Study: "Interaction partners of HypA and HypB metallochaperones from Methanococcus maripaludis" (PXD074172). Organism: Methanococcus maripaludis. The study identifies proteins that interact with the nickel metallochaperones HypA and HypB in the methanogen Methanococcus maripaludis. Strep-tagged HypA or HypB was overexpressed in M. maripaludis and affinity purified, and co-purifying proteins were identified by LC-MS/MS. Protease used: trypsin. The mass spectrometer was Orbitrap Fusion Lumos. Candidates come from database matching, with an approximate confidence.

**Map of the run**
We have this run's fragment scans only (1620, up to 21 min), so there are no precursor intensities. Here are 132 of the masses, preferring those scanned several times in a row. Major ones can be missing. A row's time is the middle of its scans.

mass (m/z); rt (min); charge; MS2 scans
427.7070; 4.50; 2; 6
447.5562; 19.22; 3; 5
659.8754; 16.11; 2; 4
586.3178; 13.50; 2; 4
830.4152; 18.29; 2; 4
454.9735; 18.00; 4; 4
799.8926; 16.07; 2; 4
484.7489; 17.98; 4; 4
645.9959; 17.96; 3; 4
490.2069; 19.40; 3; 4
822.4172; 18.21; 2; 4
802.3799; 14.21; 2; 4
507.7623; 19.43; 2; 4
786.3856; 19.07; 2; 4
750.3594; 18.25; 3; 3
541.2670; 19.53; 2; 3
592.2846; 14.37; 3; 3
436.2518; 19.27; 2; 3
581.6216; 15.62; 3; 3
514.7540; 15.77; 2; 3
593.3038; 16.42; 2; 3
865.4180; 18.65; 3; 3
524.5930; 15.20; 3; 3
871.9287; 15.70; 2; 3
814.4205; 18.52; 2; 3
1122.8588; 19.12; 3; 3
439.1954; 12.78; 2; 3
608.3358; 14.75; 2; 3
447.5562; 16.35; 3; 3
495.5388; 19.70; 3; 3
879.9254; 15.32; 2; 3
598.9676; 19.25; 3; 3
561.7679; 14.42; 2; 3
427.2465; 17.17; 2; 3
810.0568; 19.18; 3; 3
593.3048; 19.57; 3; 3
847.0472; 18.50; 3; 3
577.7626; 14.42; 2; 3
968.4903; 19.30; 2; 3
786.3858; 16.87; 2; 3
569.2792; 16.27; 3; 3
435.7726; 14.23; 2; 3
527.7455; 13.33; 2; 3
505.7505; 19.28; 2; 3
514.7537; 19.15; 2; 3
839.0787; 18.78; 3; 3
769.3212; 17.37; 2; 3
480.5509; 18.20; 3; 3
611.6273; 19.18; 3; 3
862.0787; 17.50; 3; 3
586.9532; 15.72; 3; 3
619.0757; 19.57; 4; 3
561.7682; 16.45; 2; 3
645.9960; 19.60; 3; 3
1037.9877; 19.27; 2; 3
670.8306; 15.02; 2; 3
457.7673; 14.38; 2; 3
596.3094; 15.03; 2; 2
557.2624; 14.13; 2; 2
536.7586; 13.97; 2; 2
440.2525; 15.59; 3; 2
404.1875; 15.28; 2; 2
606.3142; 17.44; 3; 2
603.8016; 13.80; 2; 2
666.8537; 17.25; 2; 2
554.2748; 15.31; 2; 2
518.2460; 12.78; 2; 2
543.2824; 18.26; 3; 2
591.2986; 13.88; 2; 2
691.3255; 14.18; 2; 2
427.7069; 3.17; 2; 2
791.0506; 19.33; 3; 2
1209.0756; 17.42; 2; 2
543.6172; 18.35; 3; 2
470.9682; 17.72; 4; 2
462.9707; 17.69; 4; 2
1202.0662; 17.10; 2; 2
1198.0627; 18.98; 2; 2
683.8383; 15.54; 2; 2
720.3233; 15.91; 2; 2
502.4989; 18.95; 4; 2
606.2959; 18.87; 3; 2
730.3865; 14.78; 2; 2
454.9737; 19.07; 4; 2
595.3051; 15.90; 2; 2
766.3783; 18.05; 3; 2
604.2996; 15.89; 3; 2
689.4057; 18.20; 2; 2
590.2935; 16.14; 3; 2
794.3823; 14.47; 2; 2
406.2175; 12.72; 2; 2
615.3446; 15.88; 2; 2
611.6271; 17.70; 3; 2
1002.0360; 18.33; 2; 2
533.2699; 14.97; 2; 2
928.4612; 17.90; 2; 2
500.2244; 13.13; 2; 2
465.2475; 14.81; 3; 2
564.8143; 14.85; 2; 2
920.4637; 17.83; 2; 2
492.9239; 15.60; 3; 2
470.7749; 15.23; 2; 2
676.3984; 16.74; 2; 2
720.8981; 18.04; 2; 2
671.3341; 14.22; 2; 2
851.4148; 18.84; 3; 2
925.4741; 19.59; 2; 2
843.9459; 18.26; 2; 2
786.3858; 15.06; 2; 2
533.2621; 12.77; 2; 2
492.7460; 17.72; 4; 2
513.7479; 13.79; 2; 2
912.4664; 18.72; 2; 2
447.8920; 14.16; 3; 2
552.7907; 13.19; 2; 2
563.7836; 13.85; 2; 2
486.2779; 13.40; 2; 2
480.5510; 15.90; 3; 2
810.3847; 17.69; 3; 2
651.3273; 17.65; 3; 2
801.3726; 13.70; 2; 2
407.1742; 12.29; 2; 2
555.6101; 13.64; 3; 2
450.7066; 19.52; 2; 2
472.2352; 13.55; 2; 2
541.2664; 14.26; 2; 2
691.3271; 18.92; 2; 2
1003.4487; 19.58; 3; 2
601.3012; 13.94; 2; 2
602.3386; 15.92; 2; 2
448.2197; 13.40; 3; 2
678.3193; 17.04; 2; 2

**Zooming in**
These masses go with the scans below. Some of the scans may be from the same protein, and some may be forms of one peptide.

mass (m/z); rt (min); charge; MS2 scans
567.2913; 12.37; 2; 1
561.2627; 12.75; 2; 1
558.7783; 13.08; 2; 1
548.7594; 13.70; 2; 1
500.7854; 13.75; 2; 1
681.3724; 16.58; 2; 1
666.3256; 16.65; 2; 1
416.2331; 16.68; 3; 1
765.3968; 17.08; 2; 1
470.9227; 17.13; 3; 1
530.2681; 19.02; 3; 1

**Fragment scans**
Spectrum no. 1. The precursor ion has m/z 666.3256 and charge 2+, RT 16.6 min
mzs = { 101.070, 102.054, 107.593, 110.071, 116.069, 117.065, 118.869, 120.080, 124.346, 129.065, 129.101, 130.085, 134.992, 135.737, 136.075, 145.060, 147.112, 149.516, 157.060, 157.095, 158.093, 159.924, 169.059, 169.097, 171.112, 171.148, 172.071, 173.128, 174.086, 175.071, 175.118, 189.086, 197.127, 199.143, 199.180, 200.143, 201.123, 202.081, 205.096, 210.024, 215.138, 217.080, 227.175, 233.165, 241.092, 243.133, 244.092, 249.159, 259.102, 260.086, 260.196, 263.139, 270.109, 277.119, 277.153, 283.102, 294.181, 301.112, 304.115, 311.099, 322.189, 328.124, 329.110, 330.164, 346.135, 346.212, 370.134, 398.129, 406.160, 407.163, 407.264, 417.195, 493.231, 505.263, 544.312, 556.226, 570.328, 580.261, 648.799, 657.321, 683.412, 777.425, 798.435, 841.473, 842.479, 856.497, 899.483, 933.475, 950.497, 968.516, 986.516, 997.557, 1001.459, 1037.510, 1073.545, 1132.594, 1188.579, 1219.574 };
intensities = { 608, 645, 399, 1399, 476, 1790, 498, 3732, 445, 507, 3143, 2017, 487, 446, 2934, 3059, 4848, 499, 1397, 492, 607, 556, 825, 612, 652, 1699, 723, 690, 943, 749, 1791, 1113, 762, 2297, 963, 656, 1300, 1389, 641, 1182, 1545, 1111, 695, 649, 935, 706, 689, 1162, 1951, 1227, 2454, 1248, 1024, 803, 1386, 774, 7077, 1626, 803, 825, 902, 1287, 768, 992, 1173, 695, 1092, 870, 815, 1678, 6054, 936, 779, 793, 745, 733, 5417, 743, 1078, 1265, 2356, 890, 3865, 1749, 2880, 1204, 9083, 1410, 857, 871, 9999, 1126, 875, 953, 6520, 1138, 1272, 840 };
Annotation: 147.112 = y1, 294.181 = y2, 407.264 = y3, 570.328 = y4, 683.412 = y5, 798.435 = y6, 899.483 = y7, 986.516 = y8, 1073.545 = y9, 145.060 = b2, 259.102 = b3, 346.135 = b4, 129.101 = y1-H2O, 130.085 = y1-NH3, 277.153 = y2-NH3, 968.516 = y8-H2O, 241.092 = b3-H2O, 328.124 = b4-H2O, 329.110 = b4-NH3, 117.065 = a2, 657.321 = p-H2O(2+), 157.060 = int. SS-H2O, 172.071 = int. GN, 174.086 = int. NS-CO, 175.071 = int. SS, 189.086 = int. ST, 202.081 = int. NS, 217.080 = int. TD, 304.115 = int. STD, 330.164 = int. TDL, 417.195 = int. STDL, 493.231 = int. TDLY, 505.263 = int. DLYL, 120.080 = immonium F, 136.075 = immonium Y
Matches:
  SGNSSTDLYLFK	very high, 99%
Protein: Peptide chain release factor subunit 1 (prf1, P61731)

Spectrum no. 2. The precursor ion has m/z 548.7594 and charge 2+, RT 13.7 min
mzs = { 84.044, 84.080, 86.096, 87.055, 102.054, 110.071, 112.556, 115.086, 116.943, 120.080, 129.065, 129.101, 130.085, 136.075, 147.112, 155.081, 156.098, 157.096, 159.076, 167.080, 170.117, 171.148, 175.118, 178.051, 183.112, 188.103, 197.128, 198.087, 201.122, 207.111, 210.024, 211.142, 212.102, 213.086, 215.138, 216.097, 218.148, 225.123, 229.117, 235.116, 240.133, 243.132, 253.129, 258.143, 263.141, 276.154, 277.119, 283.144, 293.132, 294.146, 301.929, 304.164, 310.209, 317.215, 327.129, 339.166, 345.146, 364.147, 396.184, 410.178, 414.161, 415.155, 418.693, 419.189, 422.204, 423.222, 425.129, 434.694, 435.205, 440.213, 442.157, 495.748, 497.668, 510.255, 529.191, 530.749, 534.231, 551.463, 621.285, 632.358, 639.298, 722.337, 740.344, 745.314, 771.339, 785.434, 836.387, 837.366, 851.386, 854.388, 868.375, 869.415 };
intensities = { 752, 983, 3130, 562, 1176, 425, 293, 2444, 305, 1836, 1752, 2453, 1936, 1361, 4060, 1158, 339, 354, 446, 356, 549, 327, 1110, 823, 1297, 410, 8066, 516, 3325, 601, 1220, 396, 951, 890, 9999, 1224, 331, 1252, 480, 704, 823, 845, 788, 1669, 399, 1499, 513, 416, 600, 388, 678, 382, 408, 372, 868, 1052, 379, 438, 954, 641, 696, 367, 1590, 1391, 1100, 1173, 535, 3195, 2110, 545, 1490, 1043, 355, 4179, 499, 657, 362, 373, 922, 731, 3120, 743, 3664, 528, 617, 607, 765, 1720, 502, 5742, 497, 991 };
Annotation: 147.112 = y1, 276.154 = y2, 423.222 = y3, 510.255 = y4, 639.298 = y5, 740.344 = y6, 854.388 = y7, 243.132 = b2, 129.101 = y1-H2O, 130.085 = y1-NH3, 258.143 = y2-H2O, 621.285 = y5-H2O, 722.337 = y6-H2O, 837.366 = y7-NH3, 418.693 = y7-H2O(2+), 225.123 = b2-H2O, 339.166 = b3-H2O, 440.213 = b4-H2O, 102.054 = a1, 215.138 = a2, 188.103 = int. NT-CO, 198.087 = int. NT-H2O, 216.097 = int. NT, 277.119 = int. FE, 364.147 = int. ESF, 84.044 = immonium E-H2O, 84.080 = immonium K-NH3, 86.096 = immonium L/I, 87.055 = immonium N, 120.080 = immonium F
Matches:
  EINTESFEK	very high, 99%
Protein: Signal recognition particle receptor FtsY (ftsY, A0A8T4H3E9)

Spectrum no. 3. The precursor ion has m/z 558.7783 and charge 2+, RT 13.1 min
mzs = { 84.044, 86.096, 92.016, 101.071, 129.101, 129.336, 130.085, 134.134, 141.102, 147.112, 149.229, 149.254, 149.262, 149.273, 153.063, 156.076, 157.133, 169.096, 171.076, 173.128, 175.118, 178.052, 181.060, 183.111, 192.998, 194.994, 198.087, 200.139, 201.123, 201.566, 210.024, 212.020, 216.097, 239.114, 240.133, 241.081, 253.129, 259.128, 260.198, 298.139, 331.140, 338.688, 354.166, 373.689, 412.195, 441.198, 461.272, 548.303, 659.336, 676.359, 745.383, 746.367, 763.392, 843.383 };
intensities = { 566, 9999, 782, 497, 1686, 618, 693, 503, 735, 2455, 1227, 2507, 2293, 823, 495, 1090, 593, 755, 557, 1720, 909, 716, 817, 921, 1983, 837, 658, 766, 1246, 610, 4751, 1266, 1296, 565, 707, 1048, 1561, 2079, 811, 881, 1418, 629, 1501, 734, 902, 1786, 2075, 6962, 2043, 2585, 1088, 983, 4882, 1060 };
Annotation: 147.112 = y1, 260.198 = y2, 461.272 = y4, 548.303 = y5, 676.359 = y6, 338.688 = y6(2+), 763.392 = y7, 241.081 = b2, 354.166 = b3, 441.198 = b4, 129.101 = y1-H2O, 130.085 = y1-NH3, 659.336 = y6-NH3, 745.383 = y7-H2O, 746.367 = y7-NH3, 373.689 = y7-NH3(2+), 84.044 = a1, 173.128 = int. LS-CO, 183.111 = int. LS-H2O, 198.087 = int. SQ-H2O, 201.123 = int. LS, 216.097 = int. SQ, 86.096 = immonium L/I, 101.071 = immonium Q
Matches:
  [-17.0265]-QELSQSSNIK	very high, 99%
Protein: Peptide chain release factor subunit 1 (prf1, P61731)

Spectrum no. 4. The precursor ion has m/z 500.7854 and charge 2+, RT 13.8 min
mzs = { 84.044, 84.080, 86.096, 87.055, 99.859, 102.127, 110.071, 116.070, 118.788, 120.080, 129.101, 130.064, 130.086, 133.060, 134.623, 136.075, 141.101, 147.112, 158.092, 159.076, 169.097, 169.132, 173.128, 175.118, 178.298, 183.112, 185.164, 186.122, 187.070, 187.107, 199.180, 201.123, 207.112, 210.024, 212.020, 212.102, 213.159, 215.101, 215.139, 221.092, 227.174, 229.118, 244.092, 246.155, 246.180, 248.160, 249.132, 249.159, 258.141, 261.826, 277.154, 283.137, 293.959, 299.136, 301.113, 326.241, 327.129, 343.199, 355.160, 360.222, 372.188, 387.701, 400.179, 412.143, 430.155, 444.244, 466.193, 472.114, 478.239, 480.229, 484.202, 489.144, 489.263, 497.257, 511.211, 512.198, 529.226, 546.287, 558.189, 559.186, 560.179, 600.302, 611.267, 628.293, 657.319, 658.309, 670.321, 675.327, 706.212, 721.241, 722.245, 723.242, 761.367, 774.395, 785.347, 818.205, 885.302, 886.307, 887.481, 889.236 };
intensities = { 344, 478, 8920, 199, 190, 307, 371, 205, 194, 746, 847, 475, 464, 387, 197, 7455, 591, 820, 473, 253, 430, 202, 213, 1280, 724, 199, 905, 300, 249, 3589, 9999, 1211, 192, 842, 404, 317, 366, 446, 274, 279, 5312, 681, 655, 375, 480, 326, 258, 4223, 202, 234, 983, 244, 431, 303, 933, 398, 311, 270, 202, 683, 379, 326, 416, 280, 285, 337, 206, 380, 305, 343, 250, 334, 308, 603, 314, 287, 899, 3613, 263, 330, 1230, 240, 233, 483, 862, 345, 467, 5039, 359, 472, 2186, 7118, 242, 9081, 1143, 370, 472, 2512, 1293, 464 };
Annotation: 147.112 = y1, 246.180 = y2, 360.222 = y3, 489.263 = y4, 546.287 = y5, 675.327 = y6, 774.395 = y7, 387.701 = y7(2+), 887.481 = y8, 444.244 = y8(2+), 227.174 = b2, 326.241 = b3, 129.101 = y1-H2O, 130.086 = y1-NH3, 343.199 = y3-NH3, 657.319 = y6-H2O, 199.180 = a2, 159.076 = int. EG-CO, 185.164 = int. LV-CO, 187.070 = int. EG, 201.123 = int. VE-CO, 213.159 = int. LV, 229.118 = int. VE, 244.092 = int. EN, 301.113 = int. GEN, 400.179 = int. GENV, 430.155 = int. EGEN, 84.044 = immonium E-H2O, 84.080 = immonium K-NH3, 86.096 = immonium L/I, 87.055 = immonium N
Matches:
  LLVEGENVK	very high, 99%
Protein: Energy-converting hydrogenase A subunit O (HNP86_000264, A0A7J9NT42)

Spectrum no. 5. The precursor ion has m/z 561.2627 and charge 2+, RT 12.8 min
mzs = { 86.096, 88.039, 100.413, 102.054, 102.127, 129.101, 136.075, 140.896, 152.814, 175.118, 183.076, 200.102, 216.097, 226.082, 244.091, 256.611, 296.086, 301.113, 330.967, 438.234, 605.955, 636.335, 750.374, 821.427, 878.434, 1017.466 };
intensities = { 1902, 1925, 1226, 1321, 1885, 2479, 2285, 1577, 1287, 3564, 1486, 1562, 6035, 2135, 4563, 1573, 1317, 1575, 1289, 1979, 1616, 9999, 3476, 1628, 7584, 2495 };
Annotation: 438.234 = y4, 636.335 = y6, 750.374 = y7, 878.434 = y9, 244.091 = b2, 301.113 = b3, 129.101 = y1-H2O, 226.082 = b2-H2O, 216.097 = a2, 102.054 = immonium E
Matches:
  NEGANPTGSFK	very high, 99%
Protein: Threonine synthase (HNP87_001068, A0A7J9NI09)

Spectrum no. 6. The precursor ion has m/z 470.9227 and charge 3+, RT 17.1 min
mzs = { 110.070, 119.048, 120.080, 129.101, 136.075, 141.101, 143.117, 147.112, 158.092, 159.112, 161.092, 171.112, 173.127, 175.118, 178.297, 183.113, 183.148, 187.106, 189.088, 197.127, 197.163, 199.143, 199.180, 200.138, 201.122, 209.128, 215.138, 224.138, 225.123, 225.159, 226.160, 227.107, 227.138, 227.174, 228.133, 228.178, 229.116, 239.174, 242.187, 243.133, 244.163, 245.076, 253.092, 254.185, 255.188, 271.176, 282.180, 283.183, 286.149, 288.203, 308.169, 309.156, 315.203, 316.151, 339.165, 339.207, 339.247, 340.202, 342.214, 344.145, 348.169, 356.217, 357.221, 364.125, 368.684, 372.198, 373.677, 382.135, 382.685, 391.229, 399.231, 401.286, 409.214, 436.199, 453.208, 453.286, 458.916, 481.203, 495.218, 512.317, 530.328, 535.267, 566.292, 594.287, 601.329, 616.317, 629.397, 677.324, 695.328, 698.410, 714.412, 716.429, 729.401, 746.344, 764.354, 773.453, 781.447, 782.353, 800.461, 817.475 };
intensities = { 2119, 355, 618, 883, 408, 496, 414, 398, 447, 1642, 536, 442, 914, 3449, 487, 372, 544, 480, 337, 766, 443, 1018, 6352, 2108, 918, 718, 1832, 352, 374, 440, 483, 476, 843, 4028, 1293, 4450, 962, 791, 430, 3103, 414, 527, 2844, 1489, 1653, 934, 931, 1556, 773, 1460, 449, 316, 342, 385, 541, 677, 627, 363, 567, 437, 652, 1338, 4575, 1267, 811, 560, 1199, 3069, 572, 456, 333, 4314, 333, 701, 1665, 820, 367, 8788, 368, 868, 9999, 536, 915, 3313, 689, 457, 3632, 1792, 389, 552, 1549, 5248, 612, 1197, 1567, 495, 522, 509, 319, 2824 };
Annotation: 175.118 = y1, 288.203 = y2, 401.286 = y3, 530.328 = y4, 629.397 = y5, 315.203 = y5(2+), 716.429 = y6, 817.475 = y7, 253.092 = b2, 382.135 = b3, 481.203 = b4, 594.287 = b5, 695.328 = b6, 348.169 = b6(2+), 158.092 = y1-NH3, 271.176 = y2-NH3, 512.317 = y4-H2O, 364.125 = b3-H2O, 677.324 = b6-H2O, 339.165 = b6-H2O(2+), 764.354 = b7-H2O, 382.685 = b7-H2O(2+), 453.208 = a4, 566.292 = a5, 159.112 = int. SV-CO, 161.092 = int. TS-CO, 187.106 = int. SV, 189.088 = int. TS, 197.127 = int. LT-H2O, 199.180 = int. LI-CO, 201.122 = int. EV-CO, 215.138 = int. LT, 225.123 = int. EL-H2O, 227.174 = int. LI, 229.116 = int. EV, 243.133 = int. EL, 245.076 = int. DE, 316.151 = int. SVE, 344.145 = int. DEV, 356.217 = int. ELI, 110.070 = immonium H
Matches:
  HDEVLTSVELIR	very high, 99%
Protein: Energy-converting hydrogenase A subunit O (HNP86_000264, A0A7J9NT42)

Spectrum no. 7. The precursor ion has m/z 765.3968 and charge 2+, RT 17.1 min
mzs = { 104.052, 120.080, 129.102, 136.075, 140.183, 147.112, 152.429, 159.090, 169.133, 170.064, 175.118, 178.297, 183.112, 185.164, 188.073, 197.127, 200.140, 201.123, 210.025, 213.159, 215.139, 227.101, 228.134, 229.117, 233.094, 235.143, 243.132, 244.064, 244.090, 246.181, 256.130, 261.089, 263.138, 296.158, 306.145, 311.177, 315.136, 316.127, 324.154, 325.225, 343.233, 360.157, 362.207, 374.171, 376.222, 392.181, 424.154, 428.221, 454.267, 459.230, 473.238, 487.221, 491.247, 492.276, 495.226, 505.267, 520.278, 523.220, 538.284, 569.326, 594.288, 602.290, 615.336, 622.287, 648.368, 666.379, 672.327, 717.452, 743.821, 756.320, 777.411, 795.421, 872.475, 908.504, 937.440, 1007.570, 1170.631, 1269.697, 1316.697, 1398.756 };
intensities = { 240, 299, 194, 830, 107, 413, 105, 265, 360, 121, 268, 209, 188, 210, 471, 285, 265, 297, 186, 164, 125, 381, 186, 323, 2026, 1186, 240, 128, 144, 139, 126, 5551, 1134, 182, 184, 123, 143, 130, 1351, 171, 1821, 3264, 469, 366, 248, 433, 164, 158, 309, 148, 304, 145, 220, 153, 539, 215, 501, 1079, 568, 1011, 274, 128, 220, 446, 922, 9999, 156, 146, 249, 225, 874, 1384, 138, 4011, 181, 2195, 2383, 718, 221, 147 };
Annotation: 147.112 = y1, 246.181 = y2, 343.233 = y3, 569.326 = y5, 666.379 = y6, 795.421 = y7, 908.504 = y8, 1007.570 = y9, 1170.631 = y10, 1269.697 = y11, 1398.756 = y12, 261.089 = b2, 360.157 = b3, 523.220 = b4, 622.287 = b5, 129.102 = y1-H2O, 454.267 = y4-H2O, 648.368 = y6-H2O, 777.411 = y7-H2O, 233.094 = a2, 495.226 = a4, 169.133 = int. PV-CO, 185.164 = int. VL-CO, 197.127 = int. PV, 201.123 = int. EV-CO, 213.159 = int. VL, 215.139 = int. LE-CO, 227.101 = int. EP, 229.117 = int. EV, 235.143 = int. VY-CO, 243.132 = int. LE, 263.138 = int. VY, 306.145 = int. EPP-H2O, 324.154 = int. EPP, 362.207 = int. VYV, 374.171 = int. EVY-H2O, 376.222 = int. YVL, 392.181 = int. EVY, 491.247 = int. EVYV, 505.267 = int. YVLE, 520.278 = int. PPEPV, 104.052 = immonium M, 136.075 = immonium Y
Matches:
  MEVYVLEPPEPVK	very high, 99%
Protein: Peptide chain release factor subunit 1 (prf1, P61731)

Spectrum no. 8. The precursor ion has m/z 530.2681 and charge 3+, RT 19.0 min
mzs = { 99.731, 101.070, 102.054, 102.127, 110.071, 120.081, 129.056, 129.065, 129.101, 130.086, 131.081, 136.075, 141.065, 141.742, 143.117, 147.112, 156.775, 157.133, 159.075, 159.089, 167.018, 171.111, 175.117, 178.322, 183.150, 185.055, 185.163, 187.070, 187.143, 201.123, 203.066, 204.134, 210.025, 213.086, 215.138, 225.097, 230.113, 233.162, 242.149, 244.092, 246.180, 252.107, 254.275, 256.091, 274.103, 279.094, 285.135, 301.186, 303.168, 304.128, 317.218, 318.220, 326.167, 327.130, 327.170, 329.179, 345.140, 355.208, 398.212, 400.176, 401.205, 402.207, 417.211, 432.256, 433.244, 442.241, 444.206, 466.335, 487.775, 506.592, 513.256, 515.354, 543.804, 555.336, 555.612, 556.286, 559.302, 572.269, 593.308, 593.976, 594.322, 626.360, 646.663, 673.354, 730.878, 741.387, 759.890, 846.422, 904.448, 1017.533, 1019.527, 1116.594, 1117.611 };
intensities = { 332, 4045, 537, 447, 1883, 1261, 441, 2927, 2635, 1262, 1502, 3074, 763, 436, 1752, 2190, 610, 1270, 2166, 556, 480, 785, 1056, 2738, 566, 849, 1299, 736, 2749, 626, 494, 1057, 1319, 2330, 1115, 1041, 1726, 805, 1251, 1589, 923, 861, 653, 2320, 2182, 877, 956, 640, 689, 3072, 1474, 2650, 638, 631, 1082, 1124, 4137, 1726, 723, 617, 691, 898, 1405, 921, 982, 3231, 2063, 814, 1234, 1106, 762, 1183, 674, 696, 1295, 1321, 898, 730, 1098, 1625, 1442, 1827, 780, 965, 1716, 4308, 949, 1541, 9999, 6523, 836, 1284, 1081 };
Annotation: 147.112 = y1, 355.208 = y3, 442.241 = y4, 626.360 = y6, 741.387 = y7, 904.448 = y8, 1017.533 = y9, 1116.594 = y10, 594.322 = y11(2+), 673.354 = y13(2+), 730.878 = y14(2+), 129.065 = b2, 244.092 = b3, 572.269 = b7, 129.101 = y1-H2O, 130.086 = y1-NH3, 201.123 = y2-NH3, 101.070 = a2, 230.113 = int. SAA, 242.149 = int. AAV, 256.091 = int. ADS-H2O, 274.103 = int. ADS, 329.179 = int. SAAV, 345.140 = int. ADSA, 110.071 = immonium H, 136.075 = immonium Y
Matches:
  GADSAAVIYDAISHAK	very high, 99%
Protein: Signal recognition particle receptor FtsY (ftsY, A0A8T4H3E9)

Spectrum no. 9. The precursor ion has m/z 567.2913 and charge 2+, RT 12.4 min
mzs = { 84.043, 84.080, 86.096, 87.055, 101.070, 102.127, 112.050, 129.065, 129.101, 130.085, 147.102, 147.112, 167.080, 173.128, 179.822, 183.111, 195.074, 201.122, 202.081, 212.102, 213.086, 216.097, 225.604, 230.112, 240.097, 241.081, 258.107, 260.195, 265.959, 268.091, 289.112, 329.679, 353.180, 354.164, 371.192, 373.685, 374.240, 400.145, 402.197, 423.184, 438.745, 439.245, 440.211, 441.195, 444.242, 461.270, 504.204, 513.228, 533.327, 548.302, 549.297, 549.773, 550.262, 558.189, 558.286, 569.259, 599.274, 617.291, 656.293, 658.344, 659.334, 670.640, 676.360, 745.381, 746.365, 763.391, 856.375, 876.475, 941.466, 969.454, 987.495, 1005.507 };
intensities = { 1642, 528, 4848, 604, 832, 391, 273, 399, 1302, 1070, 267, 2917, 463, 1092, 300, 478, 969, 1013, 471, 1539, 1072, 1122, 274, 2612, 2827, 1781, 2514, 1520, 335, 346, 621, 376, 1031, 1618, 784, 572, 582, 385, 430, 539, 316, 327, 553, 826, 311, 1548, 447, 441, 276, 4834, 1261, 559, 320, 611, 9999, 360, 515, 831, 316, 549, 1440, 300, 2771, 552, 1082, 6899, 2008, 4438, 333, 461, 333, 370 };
Against scan 3, the neutral mass is about 17.03 Da heavier. Recurring here: that scan's y1, y2, y4, y5, y6 and y7. Shifted by that mass: scan 3's b2 to 258.107, b3 to 371.192.
Annotation: 147.112 = y1, 260.195 = y2, 374.240 = y3, 461.270 = y4, 548.302 = y5, 676.360 = y6, 763.391 = y7, 876.475 = y8, 438.745 = y8(2+), 1005.507 = y9, 258.107 = b2, 371.192 = b3, 129.101 = y1-H2O, 130.085 = y1-NH3, 444.242 = y4-NH3, 658.344 = y6-H2O, 659.334 = y6-NH3, 329.679 = y6-H2O(2+), 745.381 = y7-H2O, 746.365 = y7-NH3, 373.685 = y7-NH3(2+), 240.097 = b2-H2O, 241.081 = b2-NH3, 353.180 = b3-H2O, 354.164 = b3-NH3, 440.211 = b4-H2O, 441.195 = b4-NH3, 569.259 = b5-NH3, 656.293 = b6-NH3, 856.375 = b8-H2O, 969.454 = b9-H2O, 101.070 = a1, 230.112 = a2, 558.286 = p-H2O(2+), 173.128 = int. LS-CO, 183.111 = int. LS-H2O, 201.122 = int. LS, 202.081 = int. SN, 216.097 = int. SQ, 289.112 = int. SSN, 402.197 = int. SSNI, 84.043 = immonium E-H2O, 84.080 = immonium K-NH3, 86.096 = immonium L/I, 87.055 = immonium N, 439.245 = y8(2+) 13C
Matches:
  QELSQSSNIK	very high, 99%
Protein: Peptide chain release factor subunit 1 (prf1, P61731)

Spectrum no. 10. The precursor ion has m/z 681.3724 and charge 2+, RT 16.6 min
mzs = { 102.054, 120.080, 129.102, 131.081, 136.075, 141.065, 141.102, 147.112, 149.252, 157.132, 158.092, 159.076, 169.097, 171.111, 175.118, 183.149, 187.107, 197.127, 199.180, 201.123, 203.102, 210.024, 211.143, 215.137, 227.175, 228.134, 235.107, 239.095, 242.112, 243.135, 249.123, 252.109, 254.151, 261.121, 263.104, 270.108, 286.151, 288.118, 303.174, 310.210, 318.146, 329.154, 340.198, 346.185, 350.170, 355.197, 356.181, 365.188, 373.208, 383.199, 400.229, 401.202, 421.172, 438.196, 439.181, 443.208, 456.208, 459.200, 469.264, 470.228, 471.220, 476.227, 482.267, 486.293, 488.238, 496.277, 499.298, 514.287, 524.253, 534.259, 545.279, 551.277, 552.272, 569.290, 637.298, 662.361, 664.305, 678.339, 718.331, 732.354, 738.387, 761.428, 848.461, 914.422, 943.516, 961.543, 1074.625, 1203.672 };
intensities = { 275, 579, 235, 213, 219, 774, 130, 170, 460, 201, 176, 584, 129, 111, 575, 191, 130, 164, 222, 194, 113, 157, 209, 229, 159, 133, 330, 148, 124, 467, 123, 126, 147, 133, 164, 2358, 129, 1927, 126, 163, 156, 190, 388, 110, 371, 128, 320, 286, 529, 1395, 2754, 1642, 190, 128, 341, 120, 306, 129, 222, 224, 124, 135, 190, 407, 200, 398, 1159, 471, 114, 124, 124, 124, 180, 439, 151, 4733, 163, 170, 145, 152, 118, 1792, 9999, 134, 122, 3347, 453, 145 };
Annotation: 175.118 = y1, 303.174 = y3, 400.229 = y4, 499.298 = y5, 662.361 = y6, 761.428 = y7, 848.461 = y8, 961.543 = y9, 1074.625 = y10, 1203.672 = y11, 159.076 = b2, 288.118 = b3, 401.202 = b4, 514.287 = b5, 158.092 = y1-NH3, 286.151 = y3-NH3, 482.267 = y5-NH3, 141.065 = b2-H2O, 270.108 = b3-H2O, 496.277 = b5-H2O, 131.081 = a2, 373.208 = a4, 486.293 = a5, 141.102 = int. PA-CO, 169.097 = int. PA, 187.107 = int. SV, 197.127 = int. VP, 199.180 = int. LI-CO, 201.123 = int. IS, 215.137 = int. EL-CO, 227.175 = int. LI, 243.135 = int. EL, 350.170 = int. SVY, 102.054 = immonium E, 136.075 = immonium Y
Matches:
  GTELISVYVPAGR	very high, 99%
Protein: Peptide chain release factor subunit 1 (prf1, P61731)

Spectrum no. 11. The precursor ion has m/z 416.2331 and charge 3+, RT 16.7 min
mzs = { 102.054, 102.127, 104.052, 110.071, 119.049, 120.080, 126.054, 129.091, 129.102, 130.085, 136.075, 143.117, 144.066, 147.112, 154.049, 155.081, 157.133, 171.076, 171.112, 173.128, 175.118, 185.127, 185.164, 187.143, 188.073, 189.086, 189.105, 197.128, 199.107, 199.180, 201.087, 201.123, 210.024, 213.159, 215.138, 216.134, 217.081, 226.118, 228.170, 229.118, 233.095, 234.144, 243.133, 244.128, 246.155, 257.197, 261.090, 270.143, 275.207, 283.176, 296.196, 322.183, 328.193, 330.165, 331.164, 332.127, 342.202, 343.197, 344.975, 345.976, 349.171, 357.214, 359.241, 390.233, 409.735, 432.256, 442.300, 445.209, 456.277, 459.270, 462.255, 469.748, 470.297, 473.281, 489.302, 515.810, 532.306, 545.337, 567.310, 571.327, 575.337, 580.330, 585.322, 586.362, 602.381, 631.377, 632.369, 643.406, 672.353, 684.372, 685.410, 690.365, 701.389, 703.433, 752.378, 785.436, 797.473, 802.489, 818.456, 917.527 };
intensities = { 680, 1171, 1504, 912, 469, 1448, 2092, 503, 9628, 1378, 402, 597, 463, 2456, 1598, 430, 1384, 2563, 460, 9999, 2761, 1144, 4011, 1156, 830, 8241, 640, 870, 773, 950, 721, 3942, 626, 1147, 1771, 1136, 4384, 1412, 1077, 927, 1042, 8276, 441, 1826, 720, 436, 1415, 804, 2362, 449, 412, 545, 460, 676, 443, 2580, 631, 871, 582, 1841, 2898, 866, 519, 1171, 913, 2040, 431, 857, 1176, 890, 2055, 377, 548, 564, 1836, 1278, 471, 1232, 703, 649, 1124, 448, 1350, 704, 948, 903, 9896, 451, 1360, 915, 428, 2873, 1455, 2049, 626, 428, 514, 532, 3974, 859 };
Annotation: 147.112 = y1, 234.144 = y2, 349.171 = y3, 462.255 = y4, 575.337 = y5, 690.365 = y6, 818.456 = y7, 409.735 = y7(2+), 917.527 = y8, 459.270 = y8(2+), 515.810 = y9(2+), 580.330 = y10(2+), 217.081 = b2, 330.165 = b3, 672.353 = b6, 785.436 = b7, 129.102 = y1-H2O, 130.085 = y1-NH3, 216.134 = y2-H2O, 331.164 = y3-H2O, 571.327 = y10-H2O(2+), 189.086 = a2, 342.202 = int. EIV, 343.197 = int. VKD, 357.214 = int. KDI, 456.277 = int. IVKD, 470.297 = int. EIVK, 102.054 = immonium E
Matches:
  SEIVKDILDSK	very high, 99%
Protein: Flavorubredoxin (HNP85_000842, A0A8T4H3U7)

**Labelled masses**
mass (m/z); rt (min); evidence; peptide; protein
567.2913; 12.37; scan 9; QELSQSSNIK; prf1
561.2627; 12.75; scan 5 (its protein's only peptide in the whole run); NEGANPTGSFK; Threonine synthase (A0A7J9NI09) (rests on one peptide)
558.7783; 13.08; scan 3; [-17.0265]-QELSQSSNIK; prf1
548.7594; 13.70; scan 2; EINTESFEK; ftsY
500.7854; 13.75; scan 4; LLVEGENVK; Energy-converting hydrogenase A subunit O (A0A7J9NT42)
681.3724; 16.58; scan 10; GTELISVYVPAGR; prf1
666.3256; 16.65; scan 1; SGNSSTDLYLFK; prf1
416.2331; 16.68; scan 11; SEIVKDILDSK; Flavorubredoxin (A0A8T4H3U7)
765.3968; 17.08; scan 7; MEVYVLEPPEPVK; prf1
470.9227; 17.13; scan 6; HDEVLTSVELIR; Energy-converting hydrogenase A subunit O (A0A7J9NT42)
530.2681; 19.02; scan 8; GADSAAVIYDAISHAK; ftsY

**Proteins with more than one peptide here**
- Scans 1, 3, 7, 9 and 10: 4 peptides of Peptide chain release factor subunit 1 (prf1, P61731). These scans cover residues 2-13, 26-38, 49-58 and 105-117 of its 419 residues.
- Scans 2 and 8: 2 peptides of Signal recognition particle receptor FtsY (ftsY, A0A8T4H3E9). These scans cover residues 58-66 and 240-255 of its 383 residues.
- Scans 4 and 6: 2 peptides of Energy-converting hydrogenase A subunit O (HNP86_000264, A0A7J9NT42). These scans cover residues 21-29 and 255-266 of its 375 residues.